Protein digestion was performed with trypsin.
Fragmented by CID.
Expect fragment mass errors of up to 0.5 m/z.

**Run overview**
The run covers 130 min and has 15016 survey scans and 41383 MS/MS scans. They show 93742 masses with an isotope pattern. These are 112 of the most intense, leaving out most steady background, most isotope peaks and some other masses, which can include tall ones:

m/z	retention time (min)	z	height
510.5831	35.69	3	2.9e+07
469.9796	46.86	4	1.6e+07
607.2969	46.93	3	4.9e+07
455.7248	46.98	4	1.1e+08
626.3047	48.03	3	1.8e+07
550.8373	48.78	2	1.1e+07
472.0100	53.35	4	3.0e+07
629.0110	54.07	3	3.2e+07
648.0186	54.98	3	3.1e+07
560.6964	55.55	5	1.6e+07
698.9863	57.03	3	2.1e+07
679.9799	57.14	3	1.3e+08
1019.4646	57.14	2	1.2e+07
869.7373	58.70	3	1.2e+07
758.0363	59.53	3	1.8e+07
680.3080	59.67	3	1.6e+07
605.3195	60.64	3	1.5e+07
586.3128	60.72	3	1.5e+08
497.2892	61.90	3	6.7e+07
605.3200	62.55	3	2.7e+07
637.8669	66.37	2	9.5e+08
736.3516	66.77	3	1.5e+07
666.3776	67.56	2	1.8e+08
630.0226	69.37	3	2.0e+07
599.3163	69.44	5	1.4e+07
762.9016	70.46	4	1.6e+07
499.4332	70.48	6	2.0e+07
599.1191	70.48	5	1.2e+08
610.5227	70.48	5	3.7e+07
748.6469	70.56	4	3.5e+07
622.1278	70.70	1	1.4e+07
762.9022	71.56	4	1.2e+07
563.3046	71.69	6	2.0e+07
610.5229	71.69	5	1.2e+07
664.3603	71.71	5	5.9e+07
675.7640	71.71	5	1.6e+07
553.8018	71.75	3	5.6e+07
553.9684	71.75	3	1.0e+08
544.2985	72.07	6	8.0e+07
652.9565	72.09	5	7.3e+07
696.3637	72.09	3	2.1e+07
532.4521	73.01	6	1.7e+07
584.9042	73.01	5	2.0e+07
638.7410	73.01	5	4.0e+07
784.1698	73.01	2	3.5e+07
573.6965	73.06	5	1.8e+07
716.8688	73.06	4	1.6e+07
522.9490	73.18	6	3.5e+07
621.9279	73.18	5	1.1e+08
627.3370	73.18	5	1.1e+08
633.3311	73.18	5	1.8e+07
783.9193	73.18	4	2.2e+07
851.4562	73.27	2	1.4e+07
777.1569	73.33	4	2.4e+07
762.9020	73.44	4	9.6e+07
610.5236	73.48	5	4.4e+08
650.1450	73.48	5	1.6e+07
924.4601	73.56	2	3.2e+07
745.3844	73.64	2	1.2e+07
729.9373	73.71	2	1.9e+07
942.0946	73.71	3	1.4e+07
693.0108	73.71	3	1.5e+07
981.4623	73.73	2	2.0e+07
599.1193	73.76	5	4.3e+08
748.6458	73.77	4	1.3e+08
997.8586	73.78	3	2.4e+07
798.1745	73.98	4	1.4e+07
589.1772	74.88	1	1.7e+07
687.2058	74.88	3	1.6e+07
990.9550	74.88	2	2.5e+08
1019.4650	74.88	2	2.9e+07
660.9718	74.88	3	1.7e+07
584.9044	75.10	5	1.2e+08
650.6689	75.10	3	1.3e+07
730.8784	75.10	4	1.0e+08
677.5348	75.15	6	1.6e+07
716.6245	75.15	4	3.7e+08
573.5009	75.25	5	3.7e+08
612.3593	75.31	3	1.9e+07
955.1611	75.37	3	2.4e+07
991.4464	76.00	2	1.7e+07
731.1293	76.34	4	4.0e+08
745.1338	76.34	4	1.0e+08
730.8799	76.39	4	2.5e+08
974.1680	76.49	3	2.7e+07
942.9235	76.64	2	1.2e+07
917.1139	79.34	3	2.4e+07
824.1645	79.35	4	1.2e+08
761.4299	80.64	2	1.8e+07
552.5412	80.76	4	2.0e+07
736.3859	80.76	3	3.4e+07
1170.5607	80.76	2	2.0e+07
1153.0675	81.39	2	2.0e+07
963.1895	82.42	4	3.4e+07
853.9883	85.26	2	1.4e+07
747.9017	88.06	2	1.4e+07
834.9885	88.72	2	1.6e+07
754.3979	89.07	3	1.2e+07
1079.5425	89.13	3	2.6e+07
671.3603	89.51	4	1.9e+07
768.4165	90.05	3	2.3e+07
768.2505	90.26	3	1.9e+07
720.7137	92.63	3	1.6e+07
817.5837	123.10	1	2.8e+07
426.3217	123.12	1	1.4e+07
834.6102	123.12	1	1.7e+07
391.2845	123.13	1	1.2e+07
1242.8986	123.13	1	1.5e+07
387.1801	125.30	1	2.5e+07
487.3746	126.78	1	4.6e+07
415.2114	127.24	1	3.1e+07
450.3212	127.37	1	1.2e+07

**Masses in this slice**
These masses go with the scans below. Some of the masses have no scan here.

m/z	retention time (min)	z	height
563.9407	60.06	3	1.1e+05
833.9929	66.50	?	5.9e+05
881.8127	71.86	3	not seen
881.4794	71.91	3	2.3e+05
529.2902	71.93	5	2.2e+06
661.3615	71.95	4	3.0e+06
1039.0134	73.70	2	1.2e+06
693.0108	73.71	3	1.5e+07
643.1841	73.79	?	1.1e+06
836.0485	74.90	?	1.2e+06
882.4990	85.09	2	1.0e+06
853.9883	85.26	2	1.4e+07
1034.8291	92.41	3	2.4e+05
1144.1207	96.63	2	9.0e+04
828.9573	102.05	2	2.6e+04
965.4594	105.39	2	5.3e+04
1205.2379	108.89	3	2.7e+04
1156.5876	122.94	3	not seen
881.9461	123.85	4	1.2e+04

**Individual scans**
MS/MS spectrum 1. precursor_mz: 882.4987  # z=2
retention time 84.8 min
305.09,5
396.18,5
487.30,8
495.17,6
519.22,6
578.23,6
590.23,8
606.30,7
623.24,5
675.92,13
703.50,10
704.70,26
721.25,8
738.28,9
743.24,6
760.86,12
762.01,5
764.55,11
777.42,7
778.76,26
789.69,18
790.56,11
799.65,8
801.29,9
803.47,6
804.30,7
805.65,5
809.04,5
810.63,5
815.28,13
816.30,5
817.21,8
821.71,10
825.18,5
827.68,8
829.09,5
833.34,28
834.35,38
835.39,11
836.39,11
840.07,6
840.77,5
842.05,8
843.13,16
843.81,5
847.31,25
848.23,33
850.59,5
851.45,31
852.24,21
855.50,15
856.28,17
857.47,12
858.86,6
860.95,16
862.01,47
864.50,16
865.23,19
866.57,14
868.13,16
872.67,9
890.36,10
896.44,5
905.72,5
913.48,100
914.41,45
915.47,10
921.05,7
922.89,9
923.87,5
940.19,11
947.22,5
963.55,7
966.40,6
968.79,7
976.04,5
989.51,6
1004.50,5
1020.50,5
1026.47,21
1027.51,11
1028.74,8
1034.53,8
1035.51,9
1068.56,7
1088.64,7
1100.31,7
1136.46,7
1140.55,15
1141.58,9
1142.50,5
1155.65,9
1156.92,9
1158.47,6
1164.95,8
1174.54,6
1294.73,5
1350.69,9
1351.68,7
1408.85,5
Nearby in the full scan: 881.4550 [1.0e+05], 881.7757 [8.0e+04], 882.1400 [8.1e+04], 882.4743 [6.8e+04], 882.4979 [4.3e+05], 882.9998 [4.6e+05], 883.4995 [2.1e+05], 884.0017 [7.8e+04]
Candidates:
1. EGGLGPLNIPLLAD[+57.0215]VTK, probability 65%
2. EGGLGPLNIPLLADVTK[+57.0215], probability 5%
3. none of these, probability 30%
Fragment matches, assuming the first: y(4)+ = 519.22 | y(5)+ = 590.23 | y(6)+ = 703.50 | y(8)+ = 913.48 | y(9)+ = 1026.47 | y(10)+ = 1140.55 | y(12)+ = 1350.69 | y(12)++ = 675.92 | y(14)++ = 760.86 | y(15)++ = 789.69 | b(8)+ = 738.28 | b(9)+ = 851.45 | b(12)+ = 1174.54 | y(8)-NH3+ = 896.44 | b(5)-H2O+ = 396.18 | b(7)-H2O+ = 606.30 | b(8)-NH3+ = 721.25 | b(9)-H2O+ = 833.34 | b(9)-NH3+ = 834.35 | b(9)-NH3+ M+1 = 835.39 | y(8)+ M+1 = 914.41 | y(9)+ M+1 = 1027.51 | y(10)+ M+1 = 1141.58 | y(12)+ M+1 = 1351.68

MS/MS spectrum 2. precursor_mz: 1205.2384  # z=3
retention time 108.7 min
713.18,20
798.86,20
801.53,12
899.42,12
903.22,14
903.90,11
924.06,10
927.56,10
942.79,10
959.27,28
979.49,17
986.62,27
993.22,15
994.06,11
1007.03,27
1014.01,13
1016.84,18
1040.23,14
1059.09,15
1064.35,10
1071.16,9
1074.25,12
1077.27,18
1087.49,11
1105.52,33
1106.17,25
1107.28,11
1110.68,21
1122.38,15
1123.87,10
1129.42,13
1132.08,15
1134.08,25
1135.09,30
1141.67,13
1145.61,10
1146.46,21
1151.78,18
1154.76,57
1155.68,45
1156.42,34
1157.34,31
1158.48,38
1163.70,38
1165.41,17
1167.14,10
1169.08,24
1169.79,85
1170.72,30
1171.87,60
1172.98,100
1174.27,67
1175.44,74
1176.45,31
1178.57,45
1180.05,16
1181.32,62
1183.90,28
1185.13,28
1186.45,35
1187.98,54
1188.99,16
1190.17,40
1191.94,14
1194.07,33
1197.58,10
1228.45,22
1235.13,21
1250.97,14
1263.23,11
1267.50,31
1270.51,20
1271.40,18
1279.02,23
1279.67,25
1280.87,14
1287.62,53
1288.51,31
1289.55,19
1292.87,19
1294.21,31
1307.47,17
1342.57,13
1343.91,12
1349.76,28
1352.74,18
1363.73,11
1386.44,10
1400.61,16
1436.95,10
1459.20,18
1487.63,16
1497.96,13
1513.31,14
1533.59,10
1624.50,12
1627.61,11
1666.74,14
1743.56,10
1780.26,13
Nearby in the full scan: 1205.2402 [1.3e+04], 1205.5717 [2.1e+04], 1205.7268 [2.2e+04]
Candidates:
1. IIDLEEAEDEIEDIQQEITVLSQC[+57.0215]DSSYVTK picked at isotope +1, probability 90%
Fragment matches: y(8)+ = 959.27 | y(9)+ = 1087.49 | y(10)+ = 1174.27 | y(11)+ = 1287.62 | y(12)+ = 1386.44 | y(13)+ = 1487.63 | y(20)++ = 1171.87 | y(21)++ = 1228.45 | b(6)+ = 713.18 | b(11)+ = 1270.51 | b(14)+ = 1627.61 | b(17)++ = 1007.03 | b(20)++ = 1163.70 | b(11)+ M+1 = 1271.40 | y(11)+ M+1 = 1288.51

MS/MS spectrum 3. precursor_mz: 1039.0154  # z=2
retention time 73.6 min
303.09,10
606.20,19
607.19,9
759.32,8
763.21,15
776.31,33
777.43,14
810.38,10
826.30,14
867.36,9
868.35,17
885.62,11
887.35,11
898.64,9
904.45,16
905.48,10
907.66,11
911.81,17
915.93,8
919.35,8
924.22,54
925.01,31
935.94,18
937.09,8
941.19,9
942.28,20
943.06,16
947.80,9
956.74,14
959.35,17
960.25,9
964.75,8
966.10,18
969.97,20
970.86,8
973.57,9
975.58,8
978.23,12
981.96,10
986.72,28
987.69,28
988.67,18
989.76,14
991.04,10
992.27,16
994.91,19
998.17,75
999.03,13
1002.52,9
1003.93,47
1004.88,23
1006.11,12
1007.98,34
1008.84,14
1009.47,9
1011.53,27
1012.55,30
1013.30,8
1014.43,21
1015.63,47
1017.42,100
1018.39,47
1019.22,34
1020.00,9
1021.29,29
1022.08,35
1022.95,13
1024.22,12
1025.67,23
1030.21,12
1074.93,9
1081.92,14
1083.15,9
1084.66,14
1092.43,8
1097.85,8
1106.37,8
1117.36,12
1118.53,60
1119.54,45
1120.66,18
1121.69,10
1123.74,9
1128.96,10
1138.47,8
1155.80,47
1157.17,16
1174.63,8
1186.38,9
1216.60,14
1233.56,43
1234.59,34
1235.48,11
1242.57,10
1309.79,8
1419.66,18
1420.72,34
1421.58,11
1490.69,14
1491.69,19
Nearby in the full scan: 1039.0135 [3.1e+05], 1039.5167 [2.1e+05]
Candidates:
1. TELNEAWDTLQGLTSDRK, probability 99%
Fragment matches: y(2)+ = 303.09 | y(5)+ = 606.20 | y(7)+ = 776.31 | y(8)+ = 904.45 | y(9)+ = 1017.42 | y(10)+ = 1118.53 | y(11)+ = 1233.56 | y(12)+ = 1419.66 | y(13)+ = 1490.69 | y(14)++ = 810.38 | y(15)++ = 867.36 | y(16)++ = 924.22 | b(8)+ = 959.35 | y(7)-NH3+ = 759.32 | y(8)-NH3+ = 887.35 | b(7)-H2O+ = 826.30 | b(8)-H2O+ = 941.19 | b(8)-NH3+ = 942.28 | parent-H2O++ = 1030.21 | y(5)+ M+1 = 607.19 | y(7)+ M+1 = 777.43 | y(8)+ M+1 = 905.48 | b(8)+ M+1 = 960.25 | y(9)+ M+1 = 1018.39 | y(10)+ M+1 = 1119.54 | y(11)+ M+1 = 1234.59

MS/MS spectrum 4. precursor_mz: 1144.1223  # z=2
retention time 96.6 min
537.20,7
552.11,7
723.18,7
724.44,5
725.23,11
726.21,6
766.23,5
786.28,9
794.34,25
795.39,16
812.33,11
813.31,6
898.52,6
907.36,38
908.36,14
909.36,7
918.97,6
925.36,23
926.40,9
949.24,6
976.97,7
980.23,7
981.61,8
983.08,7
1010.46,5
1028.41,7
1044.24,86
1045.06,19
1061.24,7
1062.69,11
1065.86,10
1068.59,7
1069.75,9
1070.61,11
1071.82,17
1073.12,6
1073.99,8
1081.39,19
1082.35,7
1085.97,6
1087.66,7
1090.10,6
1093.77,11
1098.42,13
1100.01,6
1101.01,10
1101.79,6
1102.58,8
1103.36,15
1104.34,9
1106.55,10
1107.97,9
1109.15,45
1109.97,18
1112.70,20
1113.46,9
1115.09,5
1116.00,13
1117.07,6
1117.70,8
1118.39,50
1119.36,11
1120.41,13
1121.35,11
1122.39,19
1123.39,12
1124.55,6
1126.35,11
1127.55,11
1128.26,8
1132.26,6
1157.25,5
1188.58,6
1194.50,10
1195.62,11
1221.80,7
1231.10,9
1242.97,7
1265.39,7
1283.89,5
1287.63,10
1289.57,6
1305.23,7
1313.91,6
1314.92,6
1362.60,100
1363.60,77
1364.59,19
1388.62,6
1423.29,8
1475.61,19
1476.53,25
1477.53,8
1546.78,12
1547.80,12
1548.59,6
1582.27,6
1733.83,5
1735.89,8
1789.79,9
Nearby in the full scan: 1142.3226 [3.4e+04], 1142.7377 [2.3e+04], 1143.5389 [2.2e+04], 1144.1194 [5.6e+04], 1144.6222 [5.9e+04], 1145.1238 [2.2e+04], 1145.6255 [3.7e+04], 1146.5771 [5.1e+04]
Candidates: no reliable match

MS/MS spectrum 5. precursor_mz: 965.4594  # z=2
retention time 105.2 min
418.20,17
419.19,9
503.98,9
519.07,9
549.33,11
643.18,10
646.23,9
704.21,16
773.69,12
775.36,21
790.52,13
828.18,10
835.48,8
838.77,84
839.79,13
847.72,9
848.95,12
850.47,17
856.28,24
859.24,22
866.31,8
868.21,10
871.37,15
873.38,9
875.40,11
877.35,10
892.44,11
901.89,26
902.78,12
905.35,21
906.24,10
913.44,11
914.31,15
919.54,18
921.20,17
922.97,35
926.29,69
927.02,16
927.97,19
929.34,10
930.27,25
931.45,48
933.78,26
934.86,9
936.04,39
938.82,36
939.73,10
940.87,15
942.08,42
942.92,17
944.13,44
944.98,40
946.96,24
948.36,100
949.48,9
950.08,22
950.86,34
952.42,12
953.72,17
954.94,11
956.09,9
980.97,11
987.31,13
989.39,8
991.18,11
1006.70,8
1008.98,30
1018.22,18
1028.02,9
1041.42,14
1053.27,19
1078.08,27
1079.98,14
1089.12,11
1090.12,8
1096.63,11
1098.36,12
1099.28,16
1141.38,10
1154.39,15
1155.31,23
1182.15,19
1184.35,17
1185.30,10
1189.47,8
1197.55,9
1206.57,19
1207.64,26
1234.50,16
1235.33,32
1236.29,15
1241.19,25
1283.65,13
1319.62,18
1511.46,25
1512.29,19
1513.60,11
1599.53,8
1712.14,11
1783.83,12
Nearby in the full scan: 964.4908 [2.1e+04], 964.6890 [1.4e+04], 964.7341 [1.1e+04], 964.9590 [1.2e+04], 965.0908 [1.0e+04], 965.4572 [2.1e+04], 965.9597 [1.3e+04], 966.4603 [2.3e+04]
Candidates: not identified

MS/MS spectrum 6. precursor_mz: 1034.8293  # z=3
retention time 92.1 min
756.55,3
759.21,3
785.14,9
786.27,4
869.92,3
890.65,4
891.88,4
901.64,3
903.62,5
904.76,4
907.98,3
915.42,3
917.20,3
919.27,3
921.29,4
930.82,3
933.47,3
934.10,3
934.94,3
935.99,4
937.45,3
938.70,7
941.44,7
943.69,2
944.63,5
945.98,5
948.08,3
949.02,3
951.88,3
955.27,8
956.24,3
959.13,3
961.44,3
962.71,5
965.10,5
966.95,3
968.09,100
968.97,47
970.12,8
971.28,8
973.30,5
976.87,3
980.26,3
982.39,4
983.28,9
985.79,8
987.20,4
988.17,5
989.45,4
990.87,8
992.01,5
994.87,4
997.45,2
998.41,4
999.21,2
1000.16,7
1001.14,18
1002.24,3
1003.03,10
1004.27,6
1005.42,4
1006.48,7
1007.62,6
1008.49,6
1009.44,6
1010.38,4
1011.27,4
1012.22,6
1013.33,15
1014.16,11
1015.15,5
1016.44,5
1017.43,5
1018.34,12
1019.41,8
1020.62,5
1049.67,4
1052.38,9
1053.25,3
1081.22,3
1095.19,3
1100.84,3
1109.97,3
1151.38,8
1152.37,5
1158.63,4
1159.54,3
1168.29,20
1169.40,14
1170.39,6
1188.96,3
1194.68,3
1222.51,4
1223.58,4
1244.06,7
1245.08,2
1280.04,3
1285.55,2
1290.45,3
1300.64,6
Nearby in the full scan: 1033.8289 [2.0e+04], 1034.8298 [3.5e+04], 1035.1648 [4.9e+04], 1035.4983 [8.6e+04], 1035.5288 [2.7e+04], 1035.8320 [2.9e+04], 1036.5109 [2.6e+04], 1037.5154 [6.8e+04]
Candidates:
1. [+57.0215]-SDLFQEDLYPPTAGPDPALTAEEWLGGR, probability 25%
2. none of these, probability 75%
Fragment matches: y(9)+ = 1018.34 | y(15)++ = 785.14 | y(19)++ = 968.09 | b(9)+ = 1168.29 | y(9)+ M+1 = 1019.41 | b(9)+ M+1 = 1169.40

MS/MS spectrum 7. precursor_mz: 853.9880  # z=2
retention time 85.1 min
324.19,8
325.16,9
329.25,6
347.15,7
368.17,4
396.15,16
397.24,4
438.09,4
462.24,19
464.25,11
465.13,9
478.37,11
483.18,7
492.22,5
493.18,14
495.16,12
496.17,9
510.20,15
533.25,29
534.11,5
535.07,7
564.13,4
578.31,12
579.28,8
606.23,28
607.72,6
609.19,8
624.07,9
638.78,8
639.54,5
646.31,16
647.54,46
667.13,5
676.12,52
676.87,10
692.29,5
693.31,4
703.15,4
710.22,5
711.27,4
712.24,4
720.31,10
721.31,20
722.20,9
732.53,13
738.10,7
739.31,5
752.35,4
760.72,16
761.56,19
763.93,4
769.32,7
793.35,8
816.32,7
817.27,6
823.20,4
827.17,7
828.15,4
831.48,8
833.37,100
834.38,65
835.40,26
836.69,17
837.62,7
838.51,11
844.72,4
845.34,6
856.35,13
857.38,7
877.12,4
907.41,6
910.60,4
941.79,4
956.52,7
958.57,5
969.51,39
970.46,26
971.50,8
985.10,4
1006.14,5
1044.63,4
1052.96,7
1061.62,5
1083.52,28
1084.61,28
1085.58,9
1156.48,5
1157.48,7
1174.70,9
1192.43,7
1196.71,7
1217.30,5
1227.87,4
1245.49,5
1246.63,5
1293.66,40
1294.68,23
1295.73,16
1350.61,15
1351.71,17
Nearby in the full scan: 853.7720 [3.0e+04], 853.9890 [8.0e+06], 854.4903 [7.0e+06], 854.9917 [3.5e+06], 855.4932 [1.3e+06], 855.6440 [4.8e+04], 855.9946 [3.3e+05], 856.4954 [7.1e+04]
Candidates:
1. EGGLGPLNIPLLADVTK, probability 99%
Fragment matches: y(3)+ = 347.15 | y(4)+ = 462.24 | y(5)+ = 533.25 | y(6)+ = 646.31 | y(8)+ = 856.35 | y(9)+ = 969.51 | y(10)+ = 1083.52 | y(11)+ = 1196.71 | y(12)+ = 1293.66 | y(12)++ = 647.54 | y(13)+ = 1350.61 | y(13)++ = 676.12 | y(14)++ = 732.53 | b(11)+ = 1061.62 | b(12)+ = 1174.70 | b(5)-H2O+ = 396.15 | b(6)-H2O+ = 493.18 | b(7)-H2O+ = 606.23 | b(8)-H2O+ = 720.31 | b(8)-NH3+ = 721.31 | b(9)-H2O+ = 833.37 | b(12)-NH3+ = 1157.48 | a(6)+ = 483.18 | b(5)-H2O+ M+1 = 397.24 | y(5)+ M+1 = 534.11 | b(8)-NH3+ M+1 = 722.20 | b(9)-H2O+ M+1 = 834.38 | y(8)+ M+1 = 857.38 | y(9)+ M+1 = 970.46 | y(12)+ M+1 = 1294.68

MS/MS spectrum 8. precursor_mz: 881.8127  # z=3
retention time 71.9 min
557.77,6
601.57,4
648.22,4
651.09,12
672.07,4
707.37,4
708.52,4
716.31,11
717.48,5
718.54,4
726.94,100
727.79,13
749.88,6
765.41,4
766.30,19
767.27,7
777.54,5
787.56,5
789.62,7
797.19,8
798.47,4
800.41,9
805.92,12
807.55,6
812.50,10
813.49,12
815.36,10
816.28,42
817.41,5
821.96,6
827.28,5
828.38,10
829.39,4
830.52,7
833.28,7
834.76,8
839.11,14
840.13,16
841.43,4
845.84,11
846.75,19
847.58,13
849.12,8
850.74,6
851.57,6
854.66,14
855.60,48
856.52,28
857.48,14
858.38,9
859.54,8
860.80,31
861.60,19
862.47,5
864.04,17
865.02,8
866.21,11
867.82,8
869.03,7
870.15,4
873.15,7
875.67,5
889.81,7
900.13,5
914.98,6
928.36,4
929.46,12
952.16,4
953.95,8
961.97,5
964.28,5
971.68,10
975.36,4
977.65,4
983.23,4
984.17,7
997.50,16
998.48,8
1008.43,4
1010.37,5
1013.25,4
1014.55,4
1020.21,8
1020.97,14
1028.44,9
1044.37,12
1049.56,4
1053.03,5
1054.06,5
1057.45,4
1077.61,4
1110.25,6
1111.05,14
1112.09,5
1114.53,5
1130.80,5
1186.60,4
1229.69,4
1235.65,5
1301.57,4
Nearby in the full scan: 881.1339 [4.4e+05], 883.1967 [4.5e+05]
Candidates:
1. KVFN[+0.9840]HC[+57.0215]LTGSGVIDWLVSNKLVR, probability 65%
2. KVFNHC[+57.0215]LTGSGVIDWLVSNKLVR picked at isotope +1, probability 20%
3. none of these, probability 15%
Fragment matches, assuming the first: y(6)+ = 716.31 | y(7)+ = 815.36 | y(10)+ = 1229.69 | y(17)++ = 929.46 | b(12)+ = 1301.57 | y(6)+ M+1 = 717.48

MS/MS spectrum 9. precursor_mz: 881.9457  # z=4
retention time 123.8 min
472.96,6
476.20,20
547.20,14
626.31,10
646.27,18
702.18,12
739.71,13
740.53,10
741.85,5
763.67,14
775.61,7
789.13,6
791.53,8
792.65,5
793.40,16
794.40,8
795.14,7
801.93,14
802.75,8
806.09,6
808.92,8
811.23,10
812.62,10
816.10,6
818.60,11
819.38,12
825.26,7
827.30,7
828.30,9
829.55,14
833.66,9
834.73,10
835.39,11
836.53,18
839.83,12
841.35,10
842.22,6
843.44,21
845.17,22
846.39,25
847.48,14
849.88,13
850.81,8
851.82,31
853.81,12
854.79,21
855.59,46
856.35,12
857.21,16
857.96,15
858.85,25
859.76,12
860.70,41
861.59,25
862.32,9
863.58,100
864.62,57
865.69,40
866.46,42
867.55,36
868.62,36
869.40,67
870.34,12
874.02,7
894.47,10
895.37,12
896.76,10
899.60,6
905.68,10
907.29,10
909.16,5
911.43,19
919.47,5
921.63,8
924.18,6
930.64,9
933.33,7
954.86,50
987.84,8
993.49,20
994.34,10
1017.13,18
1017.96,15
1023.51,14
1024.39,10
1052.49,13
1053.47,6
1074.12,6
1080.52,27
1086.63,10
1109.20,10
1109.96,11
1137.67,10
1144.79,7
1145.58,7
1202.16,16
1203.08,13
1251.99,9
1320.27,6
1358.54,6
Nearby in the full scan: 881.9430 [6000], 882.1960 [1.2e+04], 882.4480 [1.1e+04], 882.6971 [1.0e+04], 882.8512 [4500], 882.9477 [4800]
Candidates: unassigned

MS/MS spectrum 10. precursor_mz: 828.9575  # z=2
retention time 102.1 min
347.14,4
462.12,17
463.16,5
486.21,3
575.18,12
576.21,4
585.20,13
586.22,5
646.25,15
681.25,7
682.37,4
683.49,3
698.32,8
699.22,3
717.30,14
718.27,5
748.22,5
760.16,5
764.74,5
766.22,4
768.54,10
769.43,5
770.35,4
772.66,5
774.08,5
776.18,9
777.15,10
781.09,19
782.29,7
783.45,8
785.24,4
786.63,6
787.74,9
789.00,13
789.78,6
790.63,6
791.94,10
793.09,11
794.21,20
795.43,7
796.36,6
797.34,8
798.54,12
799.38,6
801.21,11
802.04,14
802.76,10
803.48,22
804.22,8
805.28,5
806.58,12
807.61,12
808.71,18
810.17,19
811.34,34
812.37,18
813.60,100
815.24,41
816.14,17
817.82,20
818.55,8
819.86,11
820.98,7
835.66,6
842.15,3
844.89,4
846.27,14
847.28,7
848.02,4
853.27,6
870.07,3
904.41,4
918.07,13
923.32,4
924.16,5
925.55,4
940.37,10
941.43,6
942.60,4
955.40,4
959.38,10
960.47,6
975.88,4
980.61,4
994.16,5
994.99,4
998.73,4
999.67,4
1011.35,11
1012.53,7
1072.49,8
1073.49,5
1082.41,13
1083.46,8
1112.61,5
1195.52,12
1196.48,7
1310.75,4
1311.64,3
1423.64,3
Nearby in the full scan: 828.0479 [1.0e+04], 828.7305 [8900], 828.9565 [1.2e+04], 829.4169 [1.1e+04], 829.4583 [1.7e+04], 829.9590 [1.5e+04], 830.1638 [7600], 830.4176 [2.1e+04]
Candidates:
1. [+57.0215]-GELEVLLEAAIDLSK, probability 70%
2. none of these, probability 30%
Fragment matches: y(3)+ = 347.14 | y(4)+ = 462.12 | y(5)+ = 575.18 | y(6)+ = 646.25 | y(7)+ = 717.30 | y(8)+ = 846.27 | y(9)+ = 959.38 | y(10)+ = 1072.49 | b(4)+ = 486.21 | b(5)+ = 585.20 | b(6)+ = 698.32 | b(7)+ = 811.34 | b(8)+ = 940.37 | b(9)+ = 1011.35 | b(10)+ = 1082.41 | b(11)+ = 1195.52 | b(13)+ = 1423.64 | parent-H2O++ = 819.86 | y(4)+ M+1 = 463.16 | y(5)+ M+1 = 576.21 | y(7)+ M+1 = 718.27 | b(7)+ M+1 = 812.37 | y(8)+ M+1 = 847.28 | y(9)+ M+1 = 960.47 | b(9)+ M+1 = 1012.53 | y(10)+ M+1 = 1073.49 | b(10)+ M+1 = 1083.46 | b(11)+ M+1 = 1196.48

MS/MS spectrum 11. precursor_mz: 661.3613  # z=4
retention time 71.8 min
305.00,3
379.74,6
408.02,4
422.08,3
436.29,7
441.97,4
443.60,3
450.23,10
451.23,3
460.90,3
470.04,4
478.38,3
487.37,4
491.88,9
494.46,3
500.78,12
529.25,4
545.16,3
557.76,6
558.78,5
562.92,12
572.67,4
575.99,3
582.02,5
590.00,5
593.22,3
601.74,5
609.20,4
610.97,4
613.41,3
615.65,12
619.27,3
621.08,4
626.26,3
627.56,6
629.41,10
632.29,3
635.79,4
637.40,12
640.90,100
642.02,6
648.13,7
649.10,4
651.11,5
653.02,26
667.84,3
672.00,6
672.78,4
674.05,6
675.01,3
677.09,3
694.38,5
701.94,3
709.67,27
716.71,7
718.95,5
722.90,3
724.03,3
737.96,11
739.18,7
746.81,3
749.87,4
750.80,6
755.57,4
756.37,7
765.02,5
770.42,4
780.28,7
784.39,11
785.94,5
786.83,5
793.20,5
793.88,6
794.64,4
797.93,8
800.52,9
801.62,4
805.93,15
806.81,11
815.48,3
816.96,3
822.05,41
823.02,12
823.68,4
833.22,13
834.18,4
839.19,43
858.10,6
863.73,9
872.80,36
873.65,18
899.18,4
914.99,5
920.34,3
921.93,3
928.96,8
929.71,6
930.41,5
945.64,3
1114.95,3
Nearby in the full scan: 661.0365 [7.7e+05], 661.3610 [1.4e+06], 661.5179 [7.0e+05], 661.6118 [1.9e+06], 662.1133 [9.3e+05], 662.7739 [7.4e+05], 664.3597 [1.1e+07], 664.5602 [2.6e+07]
Candidates:
1. KVFNHC[+57.0215]LTGSGVIDWLVSNKLVR, probability 99%
Fragment matches: y(5)+ = 629.41 | y(7)+ = 815.48 | y(10)++ = 615.65 | y(15)++ = 822.05 | y(16)++ = 872.80 | y(17)++ = 928.96 | y(21)+++ = 805.93 | y(22)+++ = 839.19 | b(5)+ = 626.26 | b(7)++ = 450.23 | b(8)++ = 500.78 | y(16)-H2O++ = 863.73

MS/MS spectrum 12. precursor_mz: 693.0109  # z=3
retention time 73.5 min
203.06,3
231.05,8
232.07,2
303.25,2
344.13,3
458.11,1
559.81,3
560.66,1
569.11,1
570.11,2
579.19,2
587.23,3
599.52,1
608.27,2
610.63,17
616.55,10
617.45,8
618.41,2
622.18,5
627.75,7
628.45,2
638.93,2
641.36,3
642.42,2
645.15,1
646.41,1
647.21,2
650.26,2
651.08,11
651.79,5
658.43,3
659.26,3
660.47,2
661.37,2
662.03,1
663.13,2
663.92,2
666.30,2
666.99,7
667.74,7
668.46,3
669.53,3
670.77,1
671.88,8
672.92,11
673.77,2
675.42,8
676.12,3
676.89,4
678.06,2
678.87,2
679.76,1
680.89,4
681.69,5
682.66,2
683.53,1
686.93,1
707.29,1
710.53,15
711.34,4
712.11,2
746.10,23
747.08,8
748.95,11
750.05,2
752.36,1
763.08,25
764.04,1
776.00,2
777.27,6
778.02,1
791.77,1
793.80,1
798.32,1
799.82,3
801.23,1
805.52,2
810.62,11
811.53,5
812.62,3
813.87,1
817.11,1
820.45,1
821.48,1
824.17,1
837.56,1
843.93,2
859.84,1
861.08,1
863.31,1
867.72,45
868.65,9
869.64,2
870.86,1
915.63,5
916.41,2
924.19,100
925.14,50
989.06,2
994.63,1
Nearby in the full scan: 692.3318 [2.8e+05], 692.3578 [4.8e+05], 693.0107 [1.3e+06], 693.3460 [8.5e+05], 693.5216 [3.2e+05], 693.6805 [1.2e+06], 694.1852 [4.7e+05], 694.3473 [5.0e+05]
Same neutral mass as scan 3, in a different charge state and at about the same time. The peaks in common include scan 3's y(14)++, y(15)++ and y(16)++.
Candidates:
1. TELNEAWDTLQGLTSDRK, probability 99%
Fragment matches: y(10)++ = 559.81 | y(12)++ = 710.53 | y(13)++ = 746.10 | y(14)++ = 810.62 | y(15)++ = 867.72 | y(16)++ = 924.19 | y(16)+++ = 616.55 | b(2)+ = 231.05 | b(3)+ = 344.13 | b(6)+ = 658.43 | b(11)++ = 651.08 | b(6)-NH3+ = 641.36 | a(2)+ = 203.06 | b(6)-NH3+ M+1 = 642.42

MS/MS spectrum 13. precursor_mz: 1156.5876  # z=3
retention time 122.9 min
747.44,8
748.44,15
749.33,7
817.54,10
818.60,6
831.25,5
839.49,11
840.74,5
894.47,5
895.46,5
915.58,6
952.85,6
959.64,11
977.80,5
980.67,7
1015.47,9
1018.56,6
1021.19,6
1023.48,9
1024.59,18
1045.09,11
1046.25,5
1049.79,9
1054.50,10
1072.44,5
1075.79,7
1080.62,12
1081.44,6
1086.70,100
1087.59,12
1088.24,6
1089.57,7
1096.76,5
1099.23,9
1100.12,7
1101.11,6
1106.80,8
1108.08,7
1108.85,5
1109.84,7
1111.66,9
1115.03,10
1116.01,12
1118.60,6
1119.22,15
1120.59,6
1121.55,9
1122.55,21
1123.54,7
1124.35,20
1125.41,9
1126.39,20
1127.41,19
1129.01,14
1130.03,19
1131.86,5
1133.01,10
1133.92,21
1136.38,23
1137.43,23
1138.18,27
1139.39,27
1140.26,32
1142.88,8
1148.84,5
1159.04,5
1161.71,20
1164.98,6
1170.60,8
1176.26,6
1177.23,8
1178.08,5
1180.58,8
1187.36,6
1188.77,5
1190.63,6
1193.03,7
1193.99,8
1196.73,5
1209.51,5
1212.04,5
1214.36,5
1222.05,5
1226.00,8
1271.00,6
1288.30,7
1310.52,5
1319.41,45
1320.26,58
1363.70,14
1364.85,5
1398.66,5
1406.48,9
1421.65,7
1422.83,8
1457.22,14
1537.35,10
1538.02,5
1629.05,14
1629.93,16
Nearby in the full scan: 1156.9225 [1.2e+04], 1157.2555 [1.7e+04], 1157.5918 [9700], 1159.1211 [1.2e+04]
Candidates:
1. PNPSC[+57.0215]TSSPGPLPEEIRNLLADVETFVADTLK, probability 90%
Fragment matches: y(8)+ = 894.47 | y(9)+ = 1023.48 | y(10)+ = 1122.55 | y(17)++ = 959.64 | y(20)++ = 1137.43 | y(21)++ = 1193.99 | y(24)++ = 1319.41 | y(26)++ = 1406.48 | y(27)++ = 1457.22 | y(30)++ = 1629.05 | y(30)+++ = 1086.70 | y(31)+++ = 1124.35 | b(8)+ = 831.25 | b(20)++ = 1080.62 | b(21)++ = 1116.01 | y(10)+ M+1 = 1123.54

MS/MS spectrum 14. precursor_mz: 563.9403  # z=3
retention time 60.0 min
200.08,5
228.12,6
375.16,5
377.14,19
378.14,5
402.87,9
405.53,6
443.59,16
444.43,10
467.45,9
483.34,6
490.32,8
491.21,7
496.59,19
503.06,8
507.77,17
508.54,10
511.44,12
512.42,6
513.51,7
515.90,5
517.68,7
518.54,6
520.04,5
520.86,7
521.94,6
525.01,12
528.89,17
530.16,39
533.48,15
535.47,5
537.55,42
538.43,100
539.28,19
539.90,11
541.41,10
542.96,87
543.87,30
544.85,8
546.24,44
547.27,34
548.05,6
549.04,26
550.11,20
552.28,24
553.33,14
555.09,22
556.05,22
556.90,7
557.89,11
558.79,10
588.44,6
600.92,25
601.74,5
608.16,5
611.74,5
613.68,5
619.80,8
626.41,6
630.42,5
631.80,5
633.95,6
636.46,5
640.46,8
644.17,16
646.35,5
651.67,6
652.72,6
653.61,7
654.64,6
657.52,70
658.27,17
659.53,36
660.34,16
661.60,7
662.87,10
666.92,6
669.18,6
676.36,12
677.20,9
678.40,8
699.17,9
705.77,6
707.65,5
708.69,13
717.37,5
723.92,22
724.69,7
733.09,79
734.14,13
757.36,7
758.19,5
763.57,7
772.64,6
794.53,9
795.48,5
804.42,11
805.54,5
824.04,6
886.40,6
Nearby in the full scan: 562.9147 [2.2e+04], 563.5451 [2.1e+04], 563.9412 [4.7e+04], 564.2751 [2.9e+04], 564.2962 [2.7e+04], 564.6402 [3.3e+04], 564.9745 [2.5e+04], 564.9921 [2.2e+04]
Candidates:
1. [+57.0215]-READDLEQWITEK, probability 65%
2. none of these, probability 35%
Fragment matches: y(3)+ = 377.14 | y(4)+ = 490.32 | y(5)+ = 676.36 | y(6)+ = 804.42 | y(6)++ = 402.87 | y(7)++ = 467.45 | b(5)+ = 644.17 | b(6)+ = 757.36 | b(7)+ = 886.40 | b(7)++ = 443.59 | b(8)++ = 507.77 | b(9)++ = 600.92 | b(10)++ = 657.52 | y(5)-H2O+ = 658.27 | y(3)+ M+1 = 378.14 | y(6)+ M+1 = 805.54

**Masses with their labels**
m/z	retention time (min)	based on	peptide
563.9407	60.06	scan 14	[+57.0215]-READDLEQWITEK (uncertain)
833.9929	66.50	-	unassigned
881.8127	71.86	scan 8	KVFN[+0.9840]HC[+57.0215]LTGSGVIDWLVSNKLVR (uncertain)
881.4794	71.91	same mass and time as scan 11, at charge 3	KVFNHC[+57.0215]LTGSGVIDWLVSNKLVR
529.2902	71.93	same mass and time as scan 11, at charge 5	KVFNHC[+57.0215]LTGSGVIDWLVSNKLVR
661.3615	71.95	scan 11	KVFNHC[+57.0215]LTGSGVIDWLVSNKLVR
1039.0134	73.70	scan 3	TELNEAWDTLQGLTSDRK
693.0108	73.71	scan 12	TELNEAWDTLQGLTSDRK
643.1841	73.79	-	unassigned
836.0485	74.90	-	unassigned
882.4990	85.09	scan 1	EGGLGPLNIPLLAD[+57.0215]VTK (uncertain)
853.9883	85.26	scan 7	EGGLGPLNIPLLADVTK
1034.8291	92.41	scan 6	[+57.0215]-SDLFQEDLYPPTAGPDPALTAEEWLGGR (only a guess)
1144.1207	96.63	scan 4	unassigned
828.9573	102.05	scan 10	[+57.0215]-GELEVLLEAAIDLSK (uncertain)
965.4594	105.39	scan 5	unassigned
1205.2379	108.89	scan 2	IIDLEEAEDEIEDIQQEITVLSQC[+57.0215]DSSYVTK picked at isotope +1
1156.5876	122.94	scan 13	PNPSC[+57.0215]TSSPGPLPEEIRNLLADVETFVADTLK
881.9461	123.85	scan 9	unassigned